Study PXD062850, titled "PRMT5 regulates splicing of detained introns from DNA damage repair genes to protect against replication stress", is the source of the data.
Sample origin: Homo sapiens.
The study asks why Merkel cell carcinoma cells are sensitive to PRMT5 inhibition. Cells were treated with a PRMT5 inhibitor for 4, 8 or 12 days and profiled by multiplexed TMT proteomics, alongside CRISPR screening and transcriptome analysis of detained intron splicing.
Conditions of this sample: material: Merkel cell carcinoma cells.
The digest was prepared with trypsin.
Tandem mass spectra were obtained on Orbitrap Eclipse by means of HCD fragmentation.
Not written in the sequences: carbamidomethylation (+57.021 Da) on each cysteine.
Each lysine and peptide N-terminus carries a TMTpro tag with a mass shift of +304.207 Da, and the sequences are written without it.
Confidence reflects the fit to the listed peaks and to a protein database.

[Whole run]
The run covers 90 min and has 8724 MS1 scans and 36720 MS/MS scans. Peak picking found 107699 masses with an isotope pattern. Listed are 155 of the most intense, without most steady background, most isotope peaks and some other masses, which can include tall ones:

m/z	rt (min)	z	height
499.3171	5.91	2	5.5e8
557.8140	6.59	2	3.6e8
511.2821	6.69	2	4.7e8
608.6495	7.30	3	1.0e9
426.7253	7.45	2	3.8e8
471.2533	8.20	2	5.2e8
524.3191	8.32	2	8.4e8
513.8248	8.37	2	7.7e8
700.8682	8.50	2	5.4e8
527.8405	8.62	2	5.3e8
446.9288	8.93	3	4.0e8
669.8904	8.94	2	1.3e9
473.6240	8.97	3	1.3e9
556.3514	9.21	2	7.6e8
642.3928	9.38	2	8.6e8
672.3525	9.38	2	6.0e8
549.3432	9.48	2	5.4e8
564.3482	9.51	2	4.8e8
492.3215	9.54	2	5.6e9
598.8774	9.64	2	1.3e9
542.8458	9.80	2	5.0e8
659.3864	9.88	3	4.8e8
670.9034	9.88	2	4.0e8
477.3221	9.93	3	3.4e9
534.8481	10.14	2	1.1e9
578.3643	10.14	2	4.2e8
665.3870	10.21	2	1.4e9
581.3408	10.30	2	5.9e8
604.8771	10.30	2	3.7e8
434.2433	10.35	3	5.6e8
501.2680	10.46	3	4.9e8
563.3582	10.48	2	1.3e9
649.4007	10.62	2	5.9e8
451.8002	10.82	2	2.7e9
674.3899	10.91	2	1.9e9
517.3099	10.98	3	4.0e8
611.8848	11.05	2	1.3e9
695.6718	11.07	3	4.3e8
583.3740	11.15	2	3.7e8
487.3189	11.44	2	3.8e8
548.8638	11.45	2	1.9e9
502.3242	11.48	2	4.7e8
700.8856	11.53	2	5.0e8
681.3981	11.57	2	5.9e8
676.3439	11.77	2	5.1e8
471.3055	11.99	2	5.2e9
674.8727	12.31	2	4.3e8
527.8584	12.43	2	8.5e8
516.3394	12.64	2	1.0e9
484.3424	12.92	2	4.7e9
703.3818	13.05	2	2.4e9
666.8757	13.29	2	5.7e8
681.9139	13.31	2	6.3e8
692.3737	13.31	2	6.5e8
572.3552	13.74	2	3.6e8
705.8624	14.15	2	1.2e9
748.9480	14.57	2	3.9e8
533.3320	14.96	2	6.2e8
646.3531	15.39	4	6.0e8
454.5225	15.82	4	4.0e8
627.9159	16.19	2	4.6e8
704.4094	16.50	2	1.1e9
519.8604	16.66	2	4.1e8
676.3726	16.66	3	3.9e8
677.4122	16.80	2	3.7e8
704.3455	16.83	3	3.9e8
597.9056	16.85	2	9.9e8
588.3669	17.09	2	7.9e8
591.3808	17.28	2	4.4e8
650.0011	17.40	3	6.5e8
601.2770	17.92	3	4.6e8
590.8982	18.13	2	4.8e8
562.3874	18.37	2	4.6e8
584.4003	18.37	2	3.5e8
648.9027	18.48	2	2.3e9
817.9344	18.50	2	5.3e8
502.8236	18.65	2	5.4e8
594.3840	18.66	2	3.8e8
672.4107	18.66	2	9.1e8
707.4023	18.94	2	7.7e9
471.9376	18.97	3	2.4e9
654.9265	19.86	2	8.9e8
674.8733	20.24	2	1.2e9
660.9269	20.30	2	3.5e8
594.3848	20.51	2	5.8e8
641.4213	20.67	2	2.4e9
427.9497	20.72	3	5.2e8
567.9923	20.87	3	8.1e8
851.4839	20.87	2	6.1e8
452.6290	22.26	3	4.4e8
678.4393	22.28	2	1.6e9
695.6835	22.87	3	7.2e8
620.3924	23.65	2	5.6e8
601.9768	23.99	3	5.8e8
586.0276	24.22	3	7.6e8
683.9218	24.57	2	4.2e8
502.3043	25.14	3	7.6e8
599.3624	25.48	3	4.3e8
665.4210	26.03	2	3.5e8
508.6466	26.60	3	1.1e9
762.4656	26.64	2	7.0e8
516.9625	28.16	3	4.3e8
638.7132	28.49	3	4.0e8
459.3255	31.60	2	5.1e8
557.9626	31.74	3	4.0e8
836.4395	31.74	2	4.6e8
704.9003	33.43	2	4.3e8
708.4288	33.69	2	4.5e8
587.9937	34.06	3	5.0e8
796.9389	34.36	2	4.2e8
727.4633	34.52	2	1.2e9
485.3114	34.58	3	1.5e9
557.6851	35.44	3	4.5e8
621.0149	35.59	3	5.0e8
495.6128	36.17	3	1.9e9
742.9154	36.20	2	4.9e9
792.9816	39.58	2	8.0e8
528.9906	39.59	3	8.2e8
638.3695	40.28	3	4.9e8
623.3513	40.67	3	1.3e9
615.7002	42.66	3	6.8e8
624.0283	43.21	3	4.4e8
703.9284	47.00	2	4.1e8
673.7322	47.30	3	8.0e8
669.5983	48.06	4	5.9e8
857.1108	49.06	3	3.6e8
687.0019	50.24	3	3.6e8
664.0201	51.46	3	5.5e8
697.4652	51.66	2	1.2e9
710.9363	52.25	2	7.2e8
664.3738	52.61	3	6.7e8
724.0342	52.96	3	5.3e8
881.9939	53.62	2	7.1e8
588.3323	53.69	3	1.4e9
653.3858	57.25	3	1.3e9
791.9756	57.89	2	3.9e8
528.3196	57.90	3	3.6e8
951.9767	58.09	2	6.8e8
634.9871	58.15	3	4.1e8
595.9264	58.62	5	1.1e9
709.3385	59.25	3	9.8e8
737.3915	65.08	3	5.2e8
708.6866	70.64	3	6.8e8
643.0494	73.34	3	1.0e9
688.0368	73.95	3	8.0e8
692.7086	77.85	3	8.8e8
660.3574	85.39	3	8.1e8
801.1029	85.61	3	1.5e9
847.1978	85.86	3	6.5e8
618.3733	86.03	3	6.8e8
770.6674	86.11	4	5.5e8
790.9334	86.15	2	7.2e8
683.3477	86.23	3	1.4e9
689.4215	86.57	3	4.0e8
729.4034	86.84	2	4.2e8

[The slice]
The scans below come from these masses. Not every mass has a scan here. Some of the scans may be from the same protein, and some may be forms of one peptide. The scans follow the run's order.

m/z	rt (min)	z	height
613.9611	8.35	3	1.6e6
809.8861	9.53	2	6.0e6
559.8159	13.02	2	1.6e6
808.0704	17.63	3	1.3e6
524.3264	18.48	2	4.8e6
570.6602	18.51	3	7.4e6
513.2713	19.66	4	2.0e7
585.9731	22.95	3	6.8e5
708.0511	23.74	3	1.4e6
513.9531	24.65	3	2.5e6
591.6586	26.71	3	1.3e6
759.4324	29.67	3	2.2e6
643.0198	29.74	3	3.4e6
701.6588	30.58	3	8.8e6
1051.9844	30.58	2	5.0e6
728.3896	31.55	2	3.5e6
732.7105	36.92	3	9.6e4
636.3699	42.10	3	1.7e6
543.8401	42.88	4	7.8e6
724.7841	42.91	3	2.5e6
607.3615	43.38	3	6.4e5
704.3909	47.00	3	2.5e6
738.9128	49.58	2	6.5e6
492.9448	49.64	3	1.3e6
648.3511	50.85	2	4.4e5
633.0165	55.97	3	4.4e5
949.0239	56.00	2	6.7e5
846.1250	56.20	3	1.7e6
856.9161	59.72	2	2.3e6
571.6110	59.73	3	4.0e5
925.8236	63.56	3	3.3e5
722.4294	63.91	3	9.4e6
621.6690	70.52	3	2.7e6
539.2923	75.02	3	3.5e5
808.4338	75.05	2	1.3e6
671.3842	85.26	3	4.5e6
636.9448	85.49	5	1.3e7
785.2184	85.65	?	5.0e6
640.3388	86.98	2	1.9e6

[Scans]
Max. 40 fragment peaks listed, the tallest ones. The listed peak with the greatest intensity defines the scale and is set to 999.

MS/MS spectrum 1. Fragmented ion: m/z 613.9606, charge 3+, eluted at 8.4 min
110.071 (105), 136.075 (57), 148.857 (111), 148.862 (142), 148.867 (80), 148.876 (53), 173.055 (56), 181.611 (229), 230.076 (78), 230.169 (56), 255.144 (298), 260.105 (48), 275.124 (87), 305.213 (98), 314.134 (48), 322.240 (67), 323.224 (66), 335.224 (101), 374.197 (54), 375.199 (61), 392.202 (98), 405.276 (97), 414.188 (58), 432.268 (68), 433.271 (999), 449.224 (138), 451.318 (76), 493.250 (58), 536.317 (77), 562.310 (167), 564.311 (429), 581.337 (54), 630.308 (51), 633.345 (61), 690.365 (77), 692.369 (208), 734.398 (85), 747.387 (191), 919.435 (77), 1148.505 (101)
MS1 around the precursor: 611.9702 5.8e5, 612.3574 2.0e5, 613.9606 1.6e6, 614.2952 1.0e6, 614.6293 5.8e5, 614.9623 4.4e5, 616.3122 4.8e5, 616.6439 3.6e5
Proposed sequence: QMQGGDGDGGALGHHV
Reliability: secure
Could also be: none found
Source protein: Septin-2 (SEPTIN2, Q15019)
Ion assignments:
y2+	255.144
y3+	392.202
y4+	449.224
y5+	562.310
y6+	633.345
y7+	690.365
y8+	747.387
y8++	374.197
y10+	919.435
y13+	1148.505
b1+	433.271
b2+	564.311
b3+	692.369
a1+	405.276
a2+	536.317
internal GD	173.055
internal GGD	230.076
internal MQ	260.105
internal HH	275.124
Imm-H	110.071
intact tag	305.213

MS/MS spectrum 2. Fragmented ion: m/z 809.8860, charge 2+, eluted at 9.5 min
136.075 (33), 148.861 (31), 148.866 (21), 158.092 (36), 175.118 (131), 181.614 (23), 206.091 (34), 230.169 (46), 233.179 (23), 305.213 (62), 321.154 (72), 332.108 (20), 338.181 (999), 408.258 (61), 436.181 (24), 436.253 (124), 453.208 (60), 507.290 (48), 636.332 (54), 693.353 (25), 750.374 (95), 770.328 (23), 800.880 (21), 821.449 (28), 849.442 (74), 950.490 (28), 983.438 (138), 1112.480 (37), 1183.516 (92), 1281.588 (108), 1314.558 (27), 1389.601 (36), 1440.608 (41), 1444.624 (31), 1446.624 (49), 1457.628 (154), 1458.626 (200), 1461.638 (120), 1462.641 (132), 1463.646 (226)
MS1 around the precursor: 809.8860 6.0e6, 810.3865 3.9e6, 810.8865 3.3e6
Proposed sequence: MAEGGVTSEDYR
Reliability: secure
Could also be: none found
Source protein: Ataxin-3 (ATXN3, P54252)
Ion assignments:
y1+	175.118
y2+	338.181
y3+	453.208
y6+	770.328
y9+	983.438
y10+	1112.480
y11+	1183.516
b1+	436.253
b2+	507.290
b3+	636.332
b4+	693.353
b5+	750.374
b6+	849.442
b7+	950.490
b10+	1281.588
y1-NH3+	158.092
y2-NH3+	321.154
y3-NH3+	436.181
a1+	408.258
a6+	821.449
prec-H2O++	800.880
internal SED	332.108
Imm-Y	136.075
intact tag	305.213

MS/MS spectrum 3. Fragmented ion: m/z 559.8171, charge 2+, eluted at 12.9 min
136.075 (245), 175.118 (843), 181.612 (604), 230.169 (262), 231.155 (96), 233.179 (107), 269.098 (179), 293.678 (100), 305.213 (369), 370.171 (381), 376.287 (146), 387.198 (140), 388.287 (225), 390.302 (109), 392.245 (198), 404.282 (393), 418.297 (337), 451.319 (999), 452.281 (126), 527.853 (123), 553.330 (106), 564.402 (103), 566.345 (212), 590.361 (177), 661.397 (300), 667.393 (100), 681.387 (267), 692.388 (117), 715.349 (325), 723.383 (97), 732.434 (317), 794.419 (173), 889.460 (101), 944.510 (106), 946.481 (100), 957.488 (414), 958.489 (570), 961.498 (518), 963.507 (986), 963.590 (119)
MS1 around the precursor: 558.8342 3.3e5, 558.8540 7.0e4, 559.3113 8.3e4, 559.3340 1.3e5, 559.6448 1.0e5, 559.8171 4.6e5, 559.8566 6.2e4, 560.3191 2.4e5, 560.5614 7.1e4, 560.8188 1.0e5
Proposed sequence: VWAAPDR
Reliability: secure
Could also be: none found
Source protein: Ubiquitin carboxyl-terminal hydrolase 19 (USP19, O94966)
Ion assignments:
y1+	175.118
y3+	387.198
y6+	715.349
b1+	404.282
b2+	590.361
b3+	661.397
b4+	732.434
b6+	944.510
y3-NH3+	370.171
a1+	376.287
intact tag	305.213

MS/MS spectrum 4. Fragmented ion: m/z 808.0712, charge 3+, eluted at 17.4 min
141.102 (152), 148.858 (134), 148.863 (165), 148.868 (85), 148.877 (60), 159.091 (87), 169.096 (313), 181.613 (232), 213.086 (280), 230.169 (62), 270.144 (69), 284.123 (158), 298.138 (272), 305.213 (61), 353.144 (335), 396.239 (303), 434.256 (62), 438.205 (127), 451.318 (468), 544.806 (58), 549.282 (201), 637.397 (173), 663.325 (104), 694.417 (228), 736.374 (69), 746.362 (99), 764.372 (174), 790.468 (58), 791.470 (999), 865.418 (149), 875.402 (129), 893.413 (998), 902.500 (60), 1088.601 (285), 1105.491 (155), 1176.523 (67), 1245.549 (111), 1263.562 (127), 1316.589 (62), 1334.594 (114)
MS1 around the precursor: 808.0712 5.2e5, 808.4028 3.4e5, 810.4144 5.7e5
Proposed sequence: EN(deam)GGTEPDASAPAEPGWK
Reliability: secure
Could also be: none found
Source protein: Zinc finger C3HC-type protein 1 (ZC3HC1, Q86WB0)
Ion assignments:
y1+	451.318
y2+	637.397
y3+	694.417
y4+	791.470
y4++	396.239
y7+	1088.601
y7++	544.806
b1+	434.256
b2+	549.282
b4+	663.325
b5+	764.372
b6+	893.413
b8+	1105.491
b9+	1176.523
b10+	1263.562
b11+	1334.594
y5-H2O+	902.500
b5-H2O+	746.362
b6-H2O+	875.402
b10-H2O+	1245.549
b11-H2O+	1316.589
a5+	736.374
a6+	865.418
internal AP-CO	141.102
internal AP	169.096
internal PD	213.086
internal PDA	284.123
internal PAE	298.138
Imm-W	159.091
intact tag	305.213

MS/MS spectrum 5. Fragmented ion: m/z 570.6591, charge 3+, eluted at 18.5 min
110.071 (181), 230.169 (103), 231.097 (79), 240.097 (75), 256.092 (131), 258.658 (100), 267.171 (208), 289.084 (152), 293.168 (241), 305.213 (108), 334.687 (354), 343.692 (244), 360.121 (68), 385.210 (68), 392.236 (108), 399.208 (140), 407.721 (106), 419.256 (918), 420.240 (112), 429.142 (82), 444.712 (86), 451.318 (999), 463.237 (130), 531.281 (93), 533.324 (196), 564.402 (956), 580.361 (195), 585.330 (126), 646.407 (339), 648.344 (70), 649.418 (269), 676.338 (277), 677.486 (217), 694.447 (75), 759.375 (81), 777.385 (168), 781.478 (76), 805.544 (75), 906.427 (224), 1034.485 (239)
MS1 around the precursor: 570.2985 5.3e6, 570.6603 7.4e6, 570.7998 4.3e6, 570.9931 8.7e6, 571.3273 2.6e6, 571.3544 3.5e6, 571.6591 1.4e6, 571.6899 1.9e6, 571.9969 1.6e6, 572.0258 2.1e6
Proposed sequence: DIIHYDPTK
Reliability: secure
Could also be: none found
Source protein: Nucleolar protein 8 (NOL8, Q76FK4)
Ion assignments:
y1+	451.318
y3+	649.418
b1+	420.240
b2+	533.324
b3+	646.407
b4++	392.236
b6++	531.281
Imm-H	110.071
intact tag	305.213

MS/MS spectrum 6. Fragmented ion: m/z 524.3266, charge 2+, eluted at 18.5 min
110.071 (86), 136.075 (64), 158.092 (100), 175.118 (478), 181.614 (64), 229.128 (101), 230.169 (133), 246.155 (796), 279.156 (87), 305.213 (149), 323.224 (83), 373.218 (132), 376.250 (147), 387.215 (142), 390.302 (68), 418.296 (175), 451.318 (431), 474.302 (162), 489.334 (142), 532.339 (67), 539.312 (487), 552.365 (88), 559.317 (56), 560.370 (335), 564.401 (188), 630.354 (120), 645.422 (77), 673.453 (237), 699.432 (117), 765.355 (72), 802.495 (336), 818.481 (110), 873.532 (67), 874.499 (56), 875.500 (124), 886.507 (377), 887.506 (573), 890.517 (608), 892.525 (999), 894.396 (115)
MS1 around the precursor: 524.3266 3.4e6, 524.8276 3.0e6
Proposed sequence: LAALEAR
Reliability: uncertain
Could also be: IAALEAR (uncertain)
Source protein: Nucleolar protein 8 (NOL8, Q76FK4) (or a close relative)
Ion assignments, assuming the first:
y1+	175.118
y2+	246.155
y5+	559.317
y6+	630.354
b1+	418.296
b2+	489.334
b3+	560.370
b4+	673.453
b5+	802.495
b6+	873.532
y1-NH3+	158.092
y2-NH3+	229.128
a1+	390.302
intact tag	305.213

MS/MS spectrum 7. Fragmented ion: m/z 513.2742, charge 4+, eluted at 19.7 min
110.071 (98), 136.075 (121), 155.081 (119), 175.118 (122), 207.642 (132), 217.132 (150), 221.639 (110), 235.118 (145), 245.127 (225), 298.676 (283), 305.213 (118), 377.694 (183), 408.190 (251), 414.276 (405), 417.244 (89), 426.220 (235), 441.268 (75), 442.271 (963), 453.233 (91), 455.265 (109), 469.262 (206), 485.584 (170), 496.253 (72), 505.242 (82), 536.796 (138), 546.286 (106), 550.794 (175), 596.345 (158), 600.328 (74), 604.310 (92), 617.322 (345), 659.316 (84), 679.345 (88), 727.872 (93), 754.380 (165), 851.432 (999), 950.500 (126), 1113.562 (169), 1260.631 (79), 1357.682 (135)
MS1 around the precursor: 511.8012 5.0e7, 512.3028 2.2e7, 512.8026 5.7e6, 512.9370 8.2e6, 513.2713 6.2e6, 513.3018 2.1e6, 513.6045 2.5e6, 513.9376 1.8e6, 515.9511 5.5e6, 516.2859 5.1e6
Proposed sequence: HPGPPFYVPHAEIER
Reliability: secure
Could also be: none found
Source protein: Thiopurine S-methyltransferase (TPMT, P51580)
Ion assignments:
y1+	175.118
y3+	417.244
y4+	546.286
y5+	617.322
y6+	754.380
y6++	377.694
y7+	851.432
y7++	426.220
y8+	950.500
y9+	1113.562
y10+	1260.631
y11+	1357.682
y11++	679.345
y11+++	453.233
y12++	727.872
y12+++	485.584
b1+	442.271
b1++	221.639
b3+	596.345
b3++	298.676
b6++	469.262
b7++	550.794
b8++	600.328
a1+	414.276
internal PG	155.081
internal PF-CO	217.132
internal PH	235.118
internal PF	245.127
internal PFY	408.190
internal PGPPF	496.253
internal PPFY	505.242
internal PPFYV	604.310
internal PGPPFY	659.316
Imm-H	110.071
Imm-Y	136.075
intact tag	305.213

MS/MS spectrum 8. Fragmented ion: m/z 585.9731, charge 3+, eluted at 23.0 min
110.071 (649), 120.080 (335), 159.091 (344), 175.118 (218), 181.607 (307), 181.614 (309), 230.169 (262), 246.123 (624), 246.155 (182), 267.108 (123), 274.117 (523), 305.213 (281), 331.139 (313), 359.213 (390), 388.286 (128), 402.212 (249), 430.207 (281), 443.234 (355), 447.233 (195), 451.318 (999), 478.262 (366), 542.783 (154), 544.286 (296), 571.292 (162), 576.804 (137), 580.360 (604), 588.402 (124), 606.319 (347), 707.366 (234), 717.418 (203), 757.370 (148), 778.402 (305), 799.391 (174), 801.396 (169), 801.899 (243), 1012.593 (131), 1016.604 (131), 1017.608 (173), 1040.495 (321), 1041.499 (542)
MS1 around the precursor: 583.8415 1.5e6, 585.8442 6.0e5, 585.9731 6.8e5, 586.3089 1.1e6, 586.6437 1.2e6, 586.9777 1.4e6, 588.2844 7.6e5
Proposed sequence: not identified

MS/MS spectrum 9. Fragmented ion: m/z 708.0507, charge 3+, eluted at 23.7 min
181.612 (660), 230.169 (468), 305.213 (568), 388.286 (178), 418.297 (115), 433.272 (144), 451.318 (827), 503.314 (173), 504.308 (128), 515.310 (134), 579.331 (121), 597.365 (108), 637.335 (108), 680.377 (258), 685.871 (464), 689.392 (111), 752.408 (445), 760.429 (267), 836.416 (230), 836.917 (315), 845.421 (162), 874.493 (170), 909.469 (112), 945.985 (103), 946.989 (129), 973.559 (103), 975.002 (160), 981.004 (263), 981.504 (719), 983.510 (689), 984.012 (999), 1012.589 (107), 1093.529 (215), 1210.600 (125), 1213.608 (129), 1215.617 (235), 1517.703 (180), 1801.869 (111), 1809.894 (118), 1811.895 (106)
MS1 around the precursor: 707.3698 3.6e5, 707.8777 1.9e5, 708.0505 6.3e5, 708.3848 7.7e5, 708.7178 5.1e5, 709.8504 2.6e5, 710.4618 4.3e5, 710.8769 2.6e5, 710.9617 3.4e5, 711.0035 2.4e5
Proposed sequence: PTWALRPEDGEDK
Reliability: secure
Could also be: none found
Source protein: Mitotic interactor and substrate of PLK1 (MISP, Q8IVT2)
Ion assignments:
y1+	451.318
y4+	752.408
y7+	1093.529
b2+	503.314
b3+	689.392
b4+	760.429
b6++	515.310
b9++	685.871
b12++	836.416
b6-NH3+	1012.589
intact tag	305.213
b12++ 13C	836.917

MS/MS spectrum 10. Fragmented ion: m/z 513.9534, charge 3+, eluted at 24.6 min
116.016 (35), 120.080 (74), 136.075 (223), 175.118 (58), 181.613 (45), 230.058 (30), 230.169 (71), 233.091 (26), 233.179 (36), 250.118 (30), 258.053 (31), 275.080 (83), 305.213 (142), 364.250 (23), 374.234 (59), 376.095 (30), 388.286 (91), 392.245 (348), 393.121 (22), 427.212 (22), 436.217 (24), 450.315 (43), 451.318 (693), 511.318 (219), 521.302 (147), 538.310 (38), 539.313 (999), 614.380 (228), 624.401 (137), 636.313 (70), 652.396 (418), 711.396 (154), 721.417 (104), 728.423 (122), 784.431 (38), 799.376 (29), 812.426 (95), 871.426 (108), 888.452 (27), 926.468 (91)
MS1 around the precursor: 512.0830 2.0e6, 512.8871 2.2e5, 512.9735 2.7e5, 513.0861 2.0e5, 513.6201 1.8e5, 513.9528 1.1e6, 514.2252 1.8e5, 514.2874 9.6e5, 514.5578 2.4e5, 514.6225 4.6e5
Proposed sequence: SFICNYK
Reliability: secure
Could also be: none found
Source protein: Ataxin-3 (ATXN3, P54252) (or a close relative)
Ion assignments:
y1+	451.318
y2+	614.380
y3+	728.423
y4+	888.452
b1+	392.245
b2+	539.313
b3+	652.396
b4+	812.426
b5+	926.468
y3-NH3+	711.396
y4-NH3+	871.426
y4-NH3++	436.217
b2-H2O+	521.302
a1+	364.250
a2+	511.318
a3+	624.401
a4+	784.431
internal CN	275.080
Imm-F	120.080
Imm-Y	136.075
intact tag	305.213

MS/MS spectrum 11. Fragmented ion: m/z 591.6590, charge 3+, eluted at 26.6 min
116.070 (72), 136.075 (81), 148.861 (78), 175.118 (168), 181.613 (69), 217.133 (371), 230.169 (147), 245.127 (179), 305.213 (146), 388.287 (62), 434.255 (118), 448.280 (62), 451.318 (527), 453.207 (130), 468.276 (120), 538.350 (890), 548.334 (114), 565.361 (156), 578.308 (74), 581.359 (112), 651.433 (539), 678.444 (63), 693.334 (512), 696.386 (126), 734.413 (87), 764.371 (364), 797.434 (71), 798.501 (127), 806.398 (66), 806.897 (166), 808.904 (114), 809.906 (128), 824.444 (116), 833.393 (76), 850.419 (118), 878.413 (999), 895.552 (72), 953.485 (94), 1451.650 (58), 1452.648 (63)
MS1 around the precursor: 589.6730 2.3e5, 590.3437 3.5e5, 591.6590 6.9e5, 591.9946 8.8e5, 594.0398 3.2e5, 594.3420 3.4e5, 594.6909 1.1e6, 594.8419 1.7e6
Proposed sequence: EGSDANPFLSK
Reliability: secure
Could also be: none found
Source protein: Histone-lysine N-methyltransferase, H3 lysine-79 specific (DOT1L, Q8TEK3)
Ion assignments:
y1+	451.318
y2+	538.350
y3+	651.433
y4+	798.501
y5+	895.552
y5++	448.280
b1+	434.255
b3+	578.308
b4+	693.334
b5+	764.371
b6+	878.413
a6+	850.419
internal PF-CO	217.133
internal PF	245.127
intact tag	305.213

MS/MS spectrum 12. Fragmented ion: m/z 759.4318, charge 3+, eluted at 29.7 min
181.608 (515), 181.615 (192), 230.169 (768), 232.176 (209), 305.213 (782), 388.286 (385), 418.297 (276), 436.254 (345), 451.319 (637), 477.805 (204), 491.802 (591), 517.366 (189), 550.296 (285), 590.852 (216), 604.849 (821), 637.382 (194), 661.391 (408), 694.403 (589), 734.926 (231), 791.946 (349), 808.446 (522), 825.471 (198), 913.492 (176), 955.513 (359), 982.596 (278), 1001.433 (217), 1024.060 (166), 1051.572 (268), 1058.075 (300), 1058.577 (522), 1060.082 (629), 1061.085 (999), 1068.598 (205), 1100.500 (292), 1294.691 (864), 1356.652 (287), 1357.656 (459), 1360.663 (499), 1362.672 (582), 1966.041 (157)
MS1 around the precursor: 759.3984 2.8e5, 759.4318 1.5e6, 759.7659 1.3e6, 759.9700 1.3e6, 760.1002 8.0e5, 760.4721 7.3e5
Proposed sequence: MNKPELFNGGEK
Reliability: secure
Could also be: none found
Source protein: POU domain, class 4, transcription factor 1 (POU4F1, Q01851)
Ion assignments:
y1+	451.319
y3+	637.382
y4+	694.403
y5+	808.446
y6+	955.513
y7+	1068.598
y9+	1294.691
b1+	436.254
b2+	550.296
b3+	982.596
b3++	491.802
b5++	604.849
b6++	661.391
b7++	734.926
b8++	791.946
b11++	913.492
y7-NH3+	1051.572
intact tag	305.213

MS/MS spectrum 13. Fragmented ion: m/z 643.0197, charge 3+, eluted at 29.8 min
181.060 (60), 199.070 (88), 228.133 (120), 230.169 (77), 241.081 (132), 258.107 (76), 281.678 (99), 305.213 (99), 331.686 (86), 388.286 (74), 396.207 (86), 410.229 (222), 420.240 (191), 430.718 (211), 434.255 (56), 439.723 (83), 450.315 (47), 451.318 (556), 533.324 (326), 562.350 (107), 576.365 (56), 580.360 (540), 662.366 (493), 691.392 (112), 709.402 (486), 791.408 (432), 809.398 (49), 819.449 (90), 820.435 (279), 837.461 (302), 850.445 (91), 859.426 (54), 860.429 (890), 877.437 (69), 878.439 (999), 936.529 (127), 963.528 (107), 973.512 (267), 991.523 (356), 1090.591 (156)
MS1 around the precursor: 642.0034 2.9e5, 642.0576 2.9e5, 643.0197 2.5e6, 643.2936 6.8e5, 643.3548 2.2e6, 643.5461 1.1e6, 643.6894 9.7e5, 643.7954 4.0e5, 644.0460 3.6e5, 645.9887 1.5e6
Proposed sequence: DLEESIVQEEK
Reliability: secure
Could also be: none found
Source protein: TBC1 domain family member 2B (TBC1D2B, Q9UPU7)
Ion assignments:
y1+	451.318
y2+	580.360
y3+	709.402
y4+	837.461
y5+	936.529
b1+	420.240
b2+	533.324
b3+	662.366
b4+	791.408
b5+	878.439
b6+	991.523
b7+	1090.591
y2-H2O+	562.350
y2-H2O++	281.678
y3-H2O+	691.392
y4-H2O+	819.449
y4-NH3+	820.435
y4-H2O++	410.229
b5-H2O+	860.429
b6-H2O+	973.512
a5+	850.445
a6+	963.528
internal VQ	228.133
internal QE	258.107
intact tag	305.213

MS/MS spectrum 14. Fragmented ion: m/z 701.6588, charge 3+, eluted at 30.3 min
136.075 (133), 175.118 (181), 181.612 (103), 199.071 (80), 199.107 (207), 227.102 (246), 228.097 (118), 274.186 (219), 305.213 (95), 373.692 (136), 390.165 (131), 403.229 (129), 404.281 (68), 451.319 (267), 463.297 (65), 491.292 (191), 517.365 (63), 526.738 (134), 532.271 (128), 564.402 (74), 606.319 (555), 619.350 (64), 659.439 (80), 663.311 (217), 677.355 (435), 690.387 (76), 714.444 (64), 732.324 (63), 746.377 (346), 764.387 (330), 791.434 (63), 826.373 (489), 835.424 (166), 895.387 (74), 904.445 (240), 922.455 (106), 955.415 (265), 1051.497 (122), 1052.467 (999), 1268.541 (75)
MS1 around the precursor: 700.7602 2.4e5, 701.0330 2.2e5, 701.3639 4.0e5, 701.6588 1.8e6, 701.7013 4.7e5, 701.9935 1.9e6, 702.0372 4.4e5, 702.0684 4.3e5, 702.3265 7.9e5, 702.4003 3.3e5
Proposed sequence: WDASASEPEYMEEVR
Reliability: secure
Could also be: none found
Source protein: Mitofusin-2 (MFN2, O95140)
Ion assignments:
y1+	175.118
y2+	274.186
y3+	403.229
y4+	532.271
y5+	663.311
y6+	826.373
y7+	955.415
y8+	1052.467
y8++	526.738
y10+	1268.541
b1+	491.292
b2+	606.319
b3+	677.355
b4+	764.387
b5+	835.424
b6+	922.455
b7+	1051.497
b4-H2O+	746.377
b6-H2O+	904.445
a1+	463.297
internal EP-CO	199.107
internal EP	227.102
internal PEY	390.165
Imm-Y	136.075
intact tag	305.213

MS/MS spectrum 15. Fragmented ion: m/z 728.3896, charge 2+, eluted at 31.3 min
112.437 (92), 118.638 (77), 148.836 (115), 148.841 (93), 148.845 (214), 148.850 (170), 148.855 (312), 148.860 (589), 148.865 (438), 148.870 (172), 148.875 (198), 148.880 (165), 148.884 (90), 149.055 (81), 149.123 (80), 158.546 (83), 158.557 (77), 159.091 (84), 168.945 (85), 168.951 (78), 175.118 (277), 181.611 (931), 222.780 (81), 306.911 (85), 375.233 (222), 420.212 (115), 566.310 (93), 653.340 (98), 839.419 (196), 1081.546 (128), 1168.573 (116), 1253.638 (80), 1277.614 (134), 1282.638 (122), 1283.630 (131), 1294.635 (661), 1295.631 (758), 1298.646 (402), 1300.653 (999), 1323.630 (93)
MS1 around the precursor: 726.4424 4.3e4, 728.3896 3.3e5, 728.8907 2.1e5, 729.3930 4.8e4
Proposed sequence: SSSSWIESLR
Reliability: probable
Could also be: none found
Source protein: Phospholipid-transporting ATPase ID (ATP8B2, P98198)
Ion assignments:
y1+	175.118
y3+	375.233
b3+	566.310
b4+	653.340
b5+	839.419
b7+	1081.546
b8+	1168.573
Imm-W	159.091

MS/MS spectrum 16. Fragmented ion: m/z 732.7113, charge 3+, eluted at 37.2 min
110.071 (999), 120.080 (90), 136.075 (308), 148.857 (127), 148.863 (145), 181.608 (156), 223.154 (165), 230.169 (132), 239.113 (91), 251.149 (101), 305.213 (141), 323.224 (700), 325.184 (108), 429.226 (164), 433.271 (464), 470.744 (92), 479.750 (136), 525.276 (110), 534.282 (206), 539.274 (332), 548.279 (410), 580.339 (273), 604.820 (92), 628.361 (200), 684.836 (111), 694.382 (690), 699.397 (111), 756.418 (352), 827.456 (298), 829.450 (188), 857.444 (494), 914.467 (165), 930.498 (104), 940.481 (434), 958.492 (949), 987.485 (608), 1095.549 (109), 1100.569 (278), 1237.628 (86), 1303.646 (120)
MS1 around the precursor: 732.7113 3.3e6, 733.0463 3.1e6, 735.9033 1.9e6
Proposed sequence: none found

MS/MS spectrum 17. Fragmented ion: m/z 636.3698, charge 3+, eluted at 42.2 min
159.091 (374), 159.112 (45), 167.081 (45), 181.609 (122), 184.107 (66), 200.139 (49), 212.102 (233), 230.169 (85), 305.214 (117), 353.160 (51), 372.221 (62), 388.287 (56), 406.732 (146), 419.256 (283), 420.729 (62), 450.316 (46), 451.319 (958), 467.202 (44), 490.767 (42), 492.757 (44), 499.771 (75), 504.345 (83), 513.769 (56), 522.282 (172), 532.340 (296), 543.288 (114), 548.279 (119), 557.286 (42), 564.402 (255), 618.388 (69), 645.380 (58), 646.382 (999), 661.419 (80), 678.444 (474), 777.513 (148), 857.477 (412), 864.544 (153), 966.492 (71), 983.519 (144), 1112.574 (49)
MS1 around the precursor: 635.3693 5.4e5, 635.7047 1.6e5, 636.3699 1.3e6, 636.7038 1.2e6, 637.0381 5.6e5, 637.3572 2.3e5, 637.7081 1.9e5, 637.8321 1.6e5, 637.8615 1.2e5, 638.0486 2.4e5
Proposed sequence: NINPNWSVNIK
Reliability: secure
Could also be: none found
Source protein: Serine/threonine-protein kinase DCLK2 (DCLK2, Q8N568)
Ion assignments:
y1+	451.319
y2+	564.402
y3+	678.444
y4+	777.513
y5+	864.544
b1+	419.256
b2+	532.340
b3+	646.382
b5+	857.477
y3-NH3+	661.419
b7-H2O+	1112.574
a2+	504.345
a3+	618.388
internal NP-CO	184.107
internal NP	212.102
Imm-W	159.091
intact tag	305.214

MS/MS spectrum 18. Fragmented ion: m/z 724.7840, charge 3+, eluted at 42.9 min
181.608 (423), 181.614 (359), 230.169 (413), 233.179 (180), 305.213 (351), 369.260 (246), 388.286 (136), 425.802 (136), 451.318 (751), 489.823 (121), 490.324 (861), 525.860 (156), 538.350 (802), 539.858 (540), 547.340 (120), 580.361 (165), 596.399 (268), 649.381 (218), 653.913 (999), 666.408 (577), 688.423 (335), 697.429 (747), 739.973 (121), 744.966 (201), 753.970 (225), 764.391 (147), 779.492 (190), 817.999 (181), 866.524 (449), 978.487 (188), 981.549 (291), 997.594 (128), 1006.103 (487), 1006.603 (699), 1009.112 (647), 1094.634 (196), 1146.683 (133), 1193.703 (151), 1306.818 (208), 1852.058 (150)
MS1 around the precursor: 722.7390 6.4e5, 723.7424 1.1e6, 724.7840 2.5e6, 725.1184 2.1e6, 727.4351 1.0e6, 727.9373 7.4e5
Proposed sequence: KIEVLDSLQSK
Reliability: secure
Could also be: none found
Source protein: Mitofusin-2 (MFN2, O95140)
Ion assignments:
y1+	451.318
y2+	538.350
y3+	666.408
y4+	779.492
y5+	866.524
y6+	981.549
y7+	1094.634
y8+	1193.703
b1++	369.260
b2++	425.802
b3++	490.324
b4++	539.858
b5++	596.399
b6+	1306.818
b6++	653.913
b7++	697.429
b8++	753.970
b9++	817.999
y3-NH3+	649.381
b7-H2O++	688.423
b8-H2O++	744.966
intact tag	305.213

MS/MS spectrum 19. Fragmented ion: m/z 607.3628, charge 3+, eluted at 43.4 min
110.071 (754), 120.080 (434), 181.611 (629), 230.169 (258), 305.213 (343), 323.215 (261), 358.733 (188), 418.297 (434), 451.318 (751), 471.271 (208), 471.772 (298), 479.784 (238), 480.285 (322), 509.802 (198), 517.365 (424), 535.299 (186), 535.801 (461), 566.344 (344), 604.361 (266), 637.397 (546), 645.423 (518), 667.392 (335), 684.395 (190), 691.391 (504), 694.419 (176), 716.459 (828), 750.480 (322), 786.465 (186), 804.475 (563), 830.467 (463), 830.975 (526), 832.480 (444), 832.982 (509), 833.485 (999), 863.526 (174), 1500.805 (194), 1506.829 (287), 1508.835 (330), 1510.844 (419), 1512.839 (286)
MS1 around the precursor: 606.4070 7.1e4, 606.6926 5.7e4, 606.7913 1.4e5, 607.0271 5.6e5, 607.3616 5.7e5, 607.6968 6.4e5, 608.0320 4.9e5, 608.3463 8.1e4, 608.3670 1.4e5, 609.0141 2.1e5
Proposed sequence: AIDSIHQLWK with an M+1 precursor
Reliability: probable
Could also be: none found
Source protein: Histone-lysine N-methyltransferase, H3 lysine-79 specific (DOT1L, Q8TEK3)
Ion assignments:
y1+	451.318
y2+	637.397
y3+	750.480
b3+	604.361
b4+	691.391
b5+	804.475
b6++	471.271
b7++	535.299
b5-H2O+	786.465
Imm-H	110.071
intact tag	305.213
b6++ 13C	471.772
b7++ 13C	535.801

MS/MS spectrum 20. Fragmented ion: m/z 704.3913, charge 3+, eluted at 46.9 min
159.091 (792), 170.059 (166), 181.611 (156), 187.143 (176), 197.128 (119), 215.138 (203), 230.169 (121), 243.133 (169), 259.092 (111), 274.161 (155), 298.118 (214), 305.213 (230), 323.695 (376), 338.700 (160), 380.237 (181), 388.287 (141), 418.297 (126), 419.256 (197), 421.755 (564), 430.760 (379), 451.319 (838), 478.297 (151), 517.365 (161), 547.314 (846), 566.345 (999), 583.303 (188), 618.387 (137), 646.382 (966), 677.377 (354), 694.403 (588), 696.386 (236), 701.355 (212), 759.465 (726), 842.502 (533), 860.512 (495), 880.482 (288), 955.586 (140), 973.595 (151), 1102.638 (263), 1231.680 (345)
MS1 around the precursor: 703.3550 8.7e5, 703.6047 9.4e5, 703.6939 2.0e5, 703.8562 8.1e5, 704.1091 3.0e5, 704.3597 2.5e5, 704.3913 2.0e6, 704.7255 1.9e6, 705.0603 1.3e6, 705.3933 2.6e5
Proposed sequence: NQVLTLEEWQDK
Reliability: secure
Could also be: none found
Source protein: Thiopurine S-methyltransferase (TPMT, P51580)
Ion assignments:
y1+	451.319
y2+	566.345
y3+	694.403
y4+	880.482
b1+	419.256
b2+	547.314
b3+	646.382
b4+	759.465
b5+	860.512
b6+	973.595
b7+	1102.638
b8+	1231.680
y3-NH3+	677.377
y3-H2O++	338.700
b5-H2O+	842.502
b6-H2O+	955.586
a3+	618.387
internal LT-CO	187.143
internal LT-H2O	197.128
internal LT	215.138
internal LE	243.133
internal EE	259.092
Imm-W	159.091
intact tag	305.213

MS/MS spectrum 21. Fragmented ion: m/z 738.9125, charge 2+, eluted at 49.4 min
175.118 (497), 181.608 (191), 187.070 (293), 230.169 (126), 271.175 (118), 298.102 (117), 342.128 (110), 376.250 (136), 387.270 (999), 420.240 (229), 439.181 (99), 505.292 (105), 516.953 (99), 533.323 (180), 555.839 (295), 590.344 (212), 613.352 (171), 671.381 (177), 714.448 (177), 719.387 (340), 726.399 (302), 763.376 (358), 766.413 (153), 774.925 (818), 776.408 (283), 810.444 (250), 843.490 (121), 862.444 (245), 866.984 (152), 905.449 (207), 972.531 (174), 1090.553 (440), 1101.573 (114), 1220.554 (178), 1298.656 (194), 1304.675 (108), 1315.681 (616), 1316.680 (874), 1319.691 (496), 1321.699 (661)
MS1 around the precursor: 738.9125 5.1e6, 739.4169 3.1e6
Proposed sequence: AEEEVLDVLR
Reliability: secure
Could also be: none found
Source protein: BTB/POZ domain-containing protein KCTD18 (KCTD18, Q6PI47)
Ion assignments:
y1+	175.118
y3+	387.270
y6+	714.448
y7+	843.490
y8+	972.531
y9+	1101.573
b1+	376.250
b2+	505.292
b4+	763.376
b5+	862.444
b7+	1090.553
y2-NH3+	271.175

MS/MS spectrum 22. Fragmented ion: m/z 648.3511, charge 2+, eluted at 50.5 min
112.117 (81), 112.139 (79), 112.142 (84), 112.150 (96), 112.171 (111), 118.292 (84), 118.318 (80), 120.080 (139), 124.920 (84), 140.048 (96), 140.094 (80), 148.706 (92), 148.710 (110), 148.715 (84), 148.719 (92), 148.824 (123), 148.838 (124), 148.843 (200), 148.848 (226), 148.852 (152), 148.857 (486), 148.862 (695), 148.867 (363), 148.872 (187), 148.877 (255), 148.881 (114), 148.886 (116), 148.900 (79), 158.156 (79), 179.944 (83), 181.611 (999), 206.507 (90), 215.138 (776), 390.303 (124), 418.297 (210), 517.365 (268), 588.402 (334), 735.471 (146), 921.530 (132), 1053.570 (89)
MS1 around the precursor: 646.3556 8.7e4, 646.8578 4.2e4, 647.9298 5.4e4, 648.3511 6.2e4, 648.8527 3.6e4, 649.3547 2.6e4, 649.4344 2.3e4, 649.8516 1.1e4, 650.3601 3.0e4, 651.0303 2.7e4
Proposed sequence: no confident match

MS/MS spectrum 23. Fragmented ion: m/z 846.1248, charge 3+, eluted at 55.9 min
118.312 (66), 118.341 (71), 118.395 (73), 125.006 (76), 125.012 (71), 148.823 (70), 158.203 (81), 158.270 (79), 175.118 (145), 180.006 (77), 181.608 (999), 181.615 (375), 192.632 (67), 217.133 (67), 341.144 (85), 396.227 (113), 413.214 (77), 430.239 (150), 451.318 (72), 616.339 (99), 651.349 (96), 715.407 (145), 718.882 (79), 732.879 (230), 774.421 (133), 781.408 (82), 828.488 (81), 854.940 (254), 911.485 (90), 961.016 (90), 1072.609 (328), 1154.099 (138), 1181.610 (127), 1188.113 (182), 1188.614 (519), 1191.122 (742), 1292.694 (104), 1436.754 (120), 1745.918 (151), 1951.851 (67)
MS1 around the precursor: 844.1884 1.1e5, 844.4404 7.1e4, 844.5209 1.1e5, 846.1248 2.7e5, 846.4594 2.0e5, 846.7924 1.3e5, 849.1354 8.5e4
Proposed sequence: GLCRPENIGYPFLVSVPASR
Reliability: secure
Could also be: none found
Source protein: Ubiquitin carboxyl-terminal hydrolase 19 (USP19, O94966)
Ion assignments:
y1+	175.118
y4+	430.239
y6+	616.339
y7+	715.407
y8+	828.488
y10+	1072.609
y12+	1292.694
y16+	1745.918
b4++	396.227
b9++	651.349
b10++	732.879
b11++	781.408
b12++	854.940
b13++	911.485
b14++	961.016
y4-NH3+	413.214
b4-NH3+	774.421
internal PEN	341.144

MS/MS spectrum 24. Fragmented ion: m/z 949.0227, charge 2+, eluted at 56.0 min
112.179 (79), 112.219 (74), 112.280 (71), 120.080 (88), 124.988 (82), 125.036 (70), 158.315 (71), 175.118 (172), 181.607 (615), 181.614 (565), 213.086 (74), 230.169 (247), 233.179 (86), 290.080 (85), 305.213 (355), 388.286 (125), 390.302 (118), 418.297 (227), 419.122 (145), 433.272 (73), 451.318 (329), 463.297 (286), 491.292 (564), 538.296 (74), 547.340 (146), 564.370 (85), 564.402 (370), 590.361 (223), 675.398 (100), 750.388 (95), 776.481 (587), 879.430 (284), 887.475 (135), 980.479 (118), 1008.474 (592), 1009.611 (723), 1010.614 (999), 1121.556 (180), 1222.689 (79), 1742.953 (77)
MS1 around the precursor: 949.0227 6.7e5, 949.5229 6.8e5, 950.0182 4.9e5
Proposed sequence: WVCEEIPDLK
Reliability: secure
Could also be: none found
Source protein: Histone-lysine N-methyltransferase, H3 lysine-79 specific (DOT1L, Q8TEK3)
Ion assignments:
y1+	451.318
y2+	564.402
y4+	776.481
b1+	491.292
b2+	590.361
b3+	750.388
b4+	879.430
b5+	1008.474
b6+	1121.556
a1+	463.297
a5+	980.479
internal CEE	419.122
intact tag	305.213

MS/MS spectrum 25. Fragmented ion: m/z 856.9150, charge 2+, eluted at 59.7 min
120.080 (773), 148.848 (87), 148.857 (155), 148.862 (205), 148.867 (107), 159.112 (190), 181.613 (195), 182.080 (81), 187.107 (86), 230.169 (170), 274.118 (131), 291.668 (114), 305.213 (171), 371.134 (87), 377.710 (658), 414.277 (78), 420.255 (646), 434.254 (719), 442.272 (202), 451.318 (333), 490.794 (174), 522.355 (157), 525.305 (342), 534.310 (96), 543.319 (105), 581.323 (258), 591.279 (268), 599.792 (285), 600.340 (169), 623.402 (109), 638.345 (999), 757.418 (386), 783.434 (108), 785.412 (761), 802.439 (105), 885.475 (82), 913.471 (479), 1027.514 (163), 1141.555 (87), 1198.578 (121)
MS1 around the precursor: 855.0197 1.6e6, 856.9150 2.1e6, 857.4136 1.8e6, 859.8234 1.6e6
Proposed sequence: EFGFQNNGFSVY
Reliability: secure
Could also be: none found
Source protein: Nuclear protein localization protein 4 homolog (NPLOC4, Q8TAT6)
Ion assignments:
y1+	182.080
b1+	434.254
b2+	581.323
b3+	638.345
b4+	785.412
b5+	913.471
b6+	1027.514
b7+	1141.555
b8+	1198.578
a4+	757.418
a5+	885.475
internal SV-CO	159.112
internal SV	187.107
Imm-F	120.080
intact tag	305.213

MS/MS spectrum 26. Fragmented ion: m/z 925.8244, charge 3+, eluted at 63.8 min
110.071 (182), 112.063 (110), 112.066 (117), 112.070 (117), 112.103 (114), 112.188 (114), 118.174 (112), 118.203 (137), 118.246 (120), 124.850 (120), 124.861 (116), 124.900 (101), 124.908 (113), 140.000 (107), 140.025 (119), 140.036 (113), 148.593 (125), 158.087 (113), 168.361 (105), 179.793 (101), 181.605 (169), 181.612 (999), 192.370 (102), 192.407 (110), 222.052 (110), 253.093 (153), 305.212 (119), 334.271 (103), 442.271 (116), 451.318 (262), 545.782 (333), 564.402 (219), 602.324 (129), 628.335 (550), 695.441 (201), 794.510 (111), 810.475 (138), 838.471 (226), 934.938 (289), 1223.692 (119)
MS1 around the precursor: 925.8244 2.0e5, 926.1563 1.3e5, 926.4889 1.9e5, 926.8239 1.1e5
Proposed sequence: HADPLHDLSFDNSDLVMLK
Reliability: secure
Could also be: none found
Source protein: Integrator complex subunit 1 (INTS1, Q8N201)
Ion assignments:
y1+	451.318
y2+	564.402
y3+	695.441
y4+	794.510
y8+	1223.692
b1+	442.271
b3+	628.335
b5+	838.471
b7++	545.782
b8++	602.324
b14++	934.938
a5+	810.475
Imm-H	110.071
intact tag	305.212

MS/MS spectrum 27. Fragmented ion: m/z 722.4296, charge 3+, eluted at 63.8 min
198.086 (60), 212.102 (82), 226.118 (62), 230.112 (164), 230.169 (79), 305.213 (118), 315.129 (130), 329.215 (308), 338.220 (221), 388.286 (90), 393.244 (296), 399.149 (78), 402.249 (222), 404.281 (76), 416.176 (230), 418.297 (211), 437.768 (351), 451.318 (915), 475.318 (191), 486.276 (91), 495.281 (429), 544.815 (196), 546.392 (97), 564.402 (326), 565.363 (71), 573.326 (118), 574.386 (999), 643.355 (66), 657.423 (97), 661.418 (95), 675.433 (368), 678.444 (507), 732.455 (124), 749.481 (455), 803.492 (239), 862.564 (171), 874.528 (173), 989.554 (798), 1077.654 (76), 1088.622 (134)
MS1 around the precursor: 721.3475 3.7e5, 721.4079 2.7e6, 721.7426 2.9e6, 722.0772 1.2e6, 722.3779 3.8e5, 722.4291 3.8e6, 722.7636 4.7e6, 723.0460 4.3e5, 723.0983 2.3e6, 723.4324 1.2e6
Proposed sequence: LGVTQADVGSALANLK
Reliability: secure
Could also be: none found
Source protein: POU domain, class 4, transcription factor 1 (POU4F1, Q01851) (or a close relative)
Ion assignments:
y1+	451.318
y2+	564.402
y3+	678.444
y4+	749.481
y5+	862.564
y8+	1077.654
b1+	418.297
b2+	475.318
b3+	574.386
b4+	675.433
b5+	803.492
b6+	874.528
b7+	989.554
b8+	1088.622
y3-NH3+	661.418
y4-NH3+	732.455
b4-H2O+	657.423
a3+	546.392
internal TQ-H2O	212.102
internal TQ	230.112
internal QAD	315.129
internal TQAD	416.176
intact tag	305.213

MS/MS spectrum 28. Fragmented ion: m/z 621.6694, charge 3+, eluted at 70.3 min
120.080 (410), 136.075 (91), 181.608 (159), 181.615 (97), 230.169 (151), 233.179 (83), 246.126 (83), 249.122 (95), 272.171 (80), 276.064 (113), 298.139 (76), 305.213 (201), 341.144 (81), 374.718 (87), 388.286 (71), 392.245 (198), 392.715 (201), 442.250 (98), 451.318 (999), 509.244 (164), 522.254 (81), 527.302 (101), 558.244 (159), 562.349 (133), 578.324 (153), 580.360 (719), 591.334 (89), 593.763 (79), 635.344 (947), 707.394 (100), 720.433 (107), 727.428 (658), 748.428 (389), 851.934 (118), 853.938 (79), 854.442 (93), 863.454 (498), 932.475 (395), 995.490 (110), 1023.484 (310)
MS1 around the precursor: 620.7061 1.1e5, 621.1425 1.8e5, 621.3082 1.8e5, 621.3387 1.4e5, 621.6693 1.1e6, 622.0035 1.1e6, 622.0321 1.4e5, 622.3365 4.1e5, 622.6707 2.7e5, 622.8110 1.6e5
Proposed sequence: SWGIDCLFEK
Reliability: secure
Could also be: none found
Source protein: Thiopurine S-methyltransferase (TPMT, P51580)
Ion assignments:
y1+	451.318
y2+	580.360
y3+	727.428
b1+	392.245
b2+	578.324
b3+	635.344
b4+	748.428
b5+	863.454
b6+	1023.484
y2-H2O+	562.349
a4+	720.433
a6+	995.490
internal DC	276.064
Imm-F	120.080
intact tag	305.213

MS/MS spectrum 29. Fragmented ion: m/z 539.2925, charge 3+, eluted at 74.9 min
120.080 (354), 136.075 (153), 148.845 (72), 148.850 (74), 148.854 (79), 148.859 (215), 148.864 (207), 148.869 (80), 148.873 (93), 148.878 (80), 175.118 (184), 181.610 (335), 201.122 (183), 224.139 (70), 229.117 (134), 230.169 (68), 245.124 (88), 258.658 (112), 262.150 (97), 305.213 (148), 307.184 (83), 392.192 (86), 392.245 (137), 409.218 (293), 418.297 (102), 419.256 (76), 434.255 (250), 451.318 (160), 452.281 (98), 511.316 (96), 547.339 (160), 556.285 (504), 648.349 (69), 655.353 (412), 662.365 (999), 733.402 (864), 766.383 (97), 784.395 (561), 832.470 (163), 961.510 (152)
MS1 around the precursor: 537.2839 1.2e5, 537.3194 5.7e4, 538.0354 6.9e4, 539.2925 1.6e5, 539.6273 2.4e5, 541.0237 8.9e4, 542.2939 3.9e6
Proposed sequence: ELDAVEVFFSR
Reliability: secure
Could also be: none found
Source protein: Alpha/beta hydrolase domain-containing protein 17C (ABHD17C, Q6PCB6)
Ion assignments:
y1+	175.118
y2+	262.150
y3+	409.218
y4+	556.285
y5+	655.353
y6+	784.395
b1+	434.255
b2+	547.339
b3+	662.365
b4+	733.402
b5+	832.470
b6+	961.510
y2-NH3+	245.124
y3-NH3+	392.192
y6-H2O+	766.383
internal LD-CO	201.122
internal LD	229.117
Imm-F	120.080
intact tag	305.213

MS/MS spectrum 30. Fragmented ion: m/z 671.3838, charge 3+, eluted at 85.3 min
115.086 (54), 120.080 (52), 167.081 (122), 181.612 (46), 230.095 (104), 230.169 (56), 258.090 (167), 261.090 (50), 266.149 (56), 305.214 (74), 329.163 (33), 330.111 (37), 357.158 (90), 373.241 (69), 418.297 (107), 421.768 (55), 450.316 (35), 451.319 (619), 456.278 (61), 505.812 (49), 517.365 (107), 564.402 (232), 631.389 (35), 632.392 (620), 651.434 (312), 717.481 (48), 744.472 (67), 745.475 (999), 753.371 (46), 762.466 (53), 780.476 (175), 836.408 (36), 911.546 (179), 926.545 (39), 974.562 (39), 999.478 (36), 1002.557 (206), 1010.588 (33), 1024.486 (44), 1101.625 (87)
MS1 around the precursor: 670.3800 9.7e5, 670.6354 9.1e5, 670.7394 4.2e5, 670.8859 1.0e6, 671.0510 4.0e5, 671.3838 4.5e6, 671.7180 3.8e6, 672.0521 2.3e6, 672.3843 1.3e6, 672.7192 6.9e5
Proposed sequence: LVDLPCVMESLK
Reliability: secure
Could also be: none found
Source protein: Transcription initiation factor TFIID subunit 7 (TAF7, Q15545)
Ion assignments:
y1+	451.319
y2+	564.402
y3+	651.434
y4+	780.476
y6+	1010.588
b1+	418.297
b2+	517.365
b3+	632.392
b4+	745.475
b6+	1002.557
b7+	1101.625
y4-H2O+	762.466
a4+	717.481
a6+	974.562
internal PC-CO	230.095
internal PC	258.090
internal ME	261.090
internal PCV	357.158
intact tag	305.214

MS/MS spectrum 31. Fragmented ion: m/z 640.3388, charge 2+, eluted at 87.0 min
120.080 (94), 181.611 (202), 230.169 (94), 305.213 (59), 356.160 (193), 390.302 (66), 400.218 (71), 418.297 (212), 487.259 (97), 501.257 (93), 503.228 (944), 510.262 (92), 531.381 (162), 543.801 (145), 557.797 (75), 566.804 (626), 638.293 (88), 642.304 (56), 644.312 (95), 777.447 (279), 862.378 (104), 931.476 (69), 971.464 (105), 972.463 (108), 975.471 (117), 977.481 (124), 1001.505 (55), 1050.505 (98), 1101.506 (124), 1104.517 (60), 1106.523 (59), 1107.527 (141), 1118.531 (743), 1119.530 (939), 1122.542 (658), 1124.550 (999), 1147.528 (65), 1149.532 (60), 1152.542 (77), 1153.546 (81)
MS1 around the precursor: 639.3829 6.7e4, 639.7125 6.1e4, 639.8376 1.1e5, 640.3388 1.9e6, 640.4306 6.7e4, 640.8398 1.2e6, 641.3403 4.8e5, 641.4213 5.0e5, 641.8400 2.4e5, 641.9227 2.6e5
Proposed sequence: no peptide assigned

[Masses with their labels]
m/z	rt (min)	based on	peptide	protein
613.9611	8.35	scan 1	QMQGGDGDGGALGHHV	SEPTIN2
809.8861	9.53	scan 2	MAEGGVTSEDYR	ATXN3
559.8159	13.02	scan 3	VWAAPDR	USP19
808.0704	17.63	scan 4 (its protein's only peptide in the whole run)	EN(deam)GGTEPDASAPAEPGWK	ZC3HC1 (rests on one peptide)
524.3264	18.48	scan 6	LAALEAR (I or L uncertain)	NOL8 (or a close relative)
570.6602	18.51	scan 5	DIIHYDPTK	NOL8
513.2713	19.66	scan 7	HPGPPFYVPHAEIER	TPMT
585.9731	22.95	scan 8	unlabelled	-
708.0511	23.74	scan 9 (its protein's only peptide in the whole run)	PTWALRPEDGEDK	MISP (rests on one peptide)
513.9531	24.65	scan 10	SFICNYK	ATXN3 (or a close relative)
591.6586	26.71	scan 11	EGSDANPFLSK	DOT1L
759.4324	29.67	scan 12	MNKPELFNGGEK	POU4F1
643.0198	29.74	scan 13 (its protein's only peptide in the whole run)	DLEESIVQEEK	TBC1D2B (rests on one peptide)
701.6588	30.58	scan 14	WDASASEPEYMEEVR	MFN2
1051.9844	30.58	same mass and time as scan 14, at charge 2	WDASASEPEYMEEVR	MFN2
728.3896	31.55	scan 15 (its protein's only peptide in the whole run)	SSSSWIESLR	ATP8B2 (rests on one peptide)
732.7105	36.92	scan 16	unlabelled	-
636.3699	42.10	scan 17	NINPNWSVNIK	DCLK2
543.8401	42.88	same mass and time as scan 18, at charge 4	KIEVLDSLQSK	MFN2
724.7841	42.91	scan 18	KIEVLDSLQSK	MFN2
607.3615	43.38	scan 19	AIDSIHQLWK with an M+1 precursor	DOT1L
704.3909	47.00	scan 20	NQVLTLEEWQDK	TPMT
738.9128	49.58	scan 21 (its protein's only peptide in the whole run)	AEEEVLDVLR	KCTD18 (rests on one peptide)
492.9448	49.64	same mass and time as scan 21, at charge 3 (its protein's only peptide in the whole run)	AEEEVLDVLR	KCTD18 (rests on one peptide)
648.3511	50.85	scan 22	unlabelled	-
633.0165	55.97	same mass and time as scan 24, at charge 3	WVCEEIPDLK	DOT1L
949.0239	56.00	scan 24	WVCEEIPDLK	DOT1L
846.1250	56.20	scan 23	GLCRPENIGYPFLVSVPASR	USP19
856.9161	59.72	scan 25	EFGFQNNGFSVY	NPLOC4
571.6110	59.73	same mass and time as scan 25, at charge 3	EFGFQNNGFSVY	NPLOC4
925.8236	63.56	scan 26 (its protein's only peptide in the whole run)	HADPLHDLSFDNSDLVMLK	INTS1 (rests on one peptide)
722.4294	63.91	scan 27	LGVTQADVGSALANLK	POU4F1 (or a close relative)
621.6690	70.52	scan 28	SWGIDCLFEK	TPMT
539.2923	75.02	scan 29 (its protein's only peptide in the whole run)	ELDAVEVFFSR	ABHD17C (rests on one peptide)
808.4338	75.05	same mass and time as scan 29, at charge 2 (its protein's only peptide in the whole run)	ELDAVEVFFSR	ABHD17C (rests on one peptide)
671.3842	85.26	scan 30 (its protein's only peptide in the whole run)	LVDLPCVMESLK	TAF7 (rests on one peptide)
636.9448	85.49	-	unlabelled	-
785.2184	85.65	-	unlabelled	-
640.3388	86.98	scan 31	unlabelled	-

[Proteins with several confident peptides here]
- Scans 2 and 10: 2 peptides of Ataxin-3 (ATXN3, P54252). These scans cover residues 48-59 and 111-117 of its 361 residues. 1 of the peptides could also come from a close relative.
- Scans 3 and 23: 2 peptides of Ubiquitin carboxyl-terminal hydrolase 19 (USP19, O94966). These scans cover residues 831-850 and 929-935 of its 1318 residues.
- Scans 5 and 6: 2 peptides of Nucleolar protein 8 (NOL8, Q76FK4). These scans cover residues 762-768 and 943-951 of its 1167 residues. 1 of the peptides could also come from a close relative.
- Scans 7, 20 and 28: 3 peptides of Thiopurine S-methyltransferase (TPMT, P51580). These scans cover residues 21-32, 192-206 and 229-238 of its 245 residues.
- Scans 11, 19 and 24: 3 peptides of Histone-lysine N-methyltransferase, H3 lysine-79 specific (DOT1L, Q8TEK3). These scans cover residues 43-52, 81-90 and 1360-1370 of its 1537 residues.
- Scans 12 and 27: 2 peptides of POU domain, class 4, transcription factor 1 (POU4F1, Q01851). These scans cover residues 282-297 and 344-355 of its 419 residues. 1 of the peptides could also come from a close relative.
- Scans 14 and 18: 2 peptides of Mitofusin-2 (MFN2, O95140). These scans cover residues 260-274 and 720-730 of its 757 residues.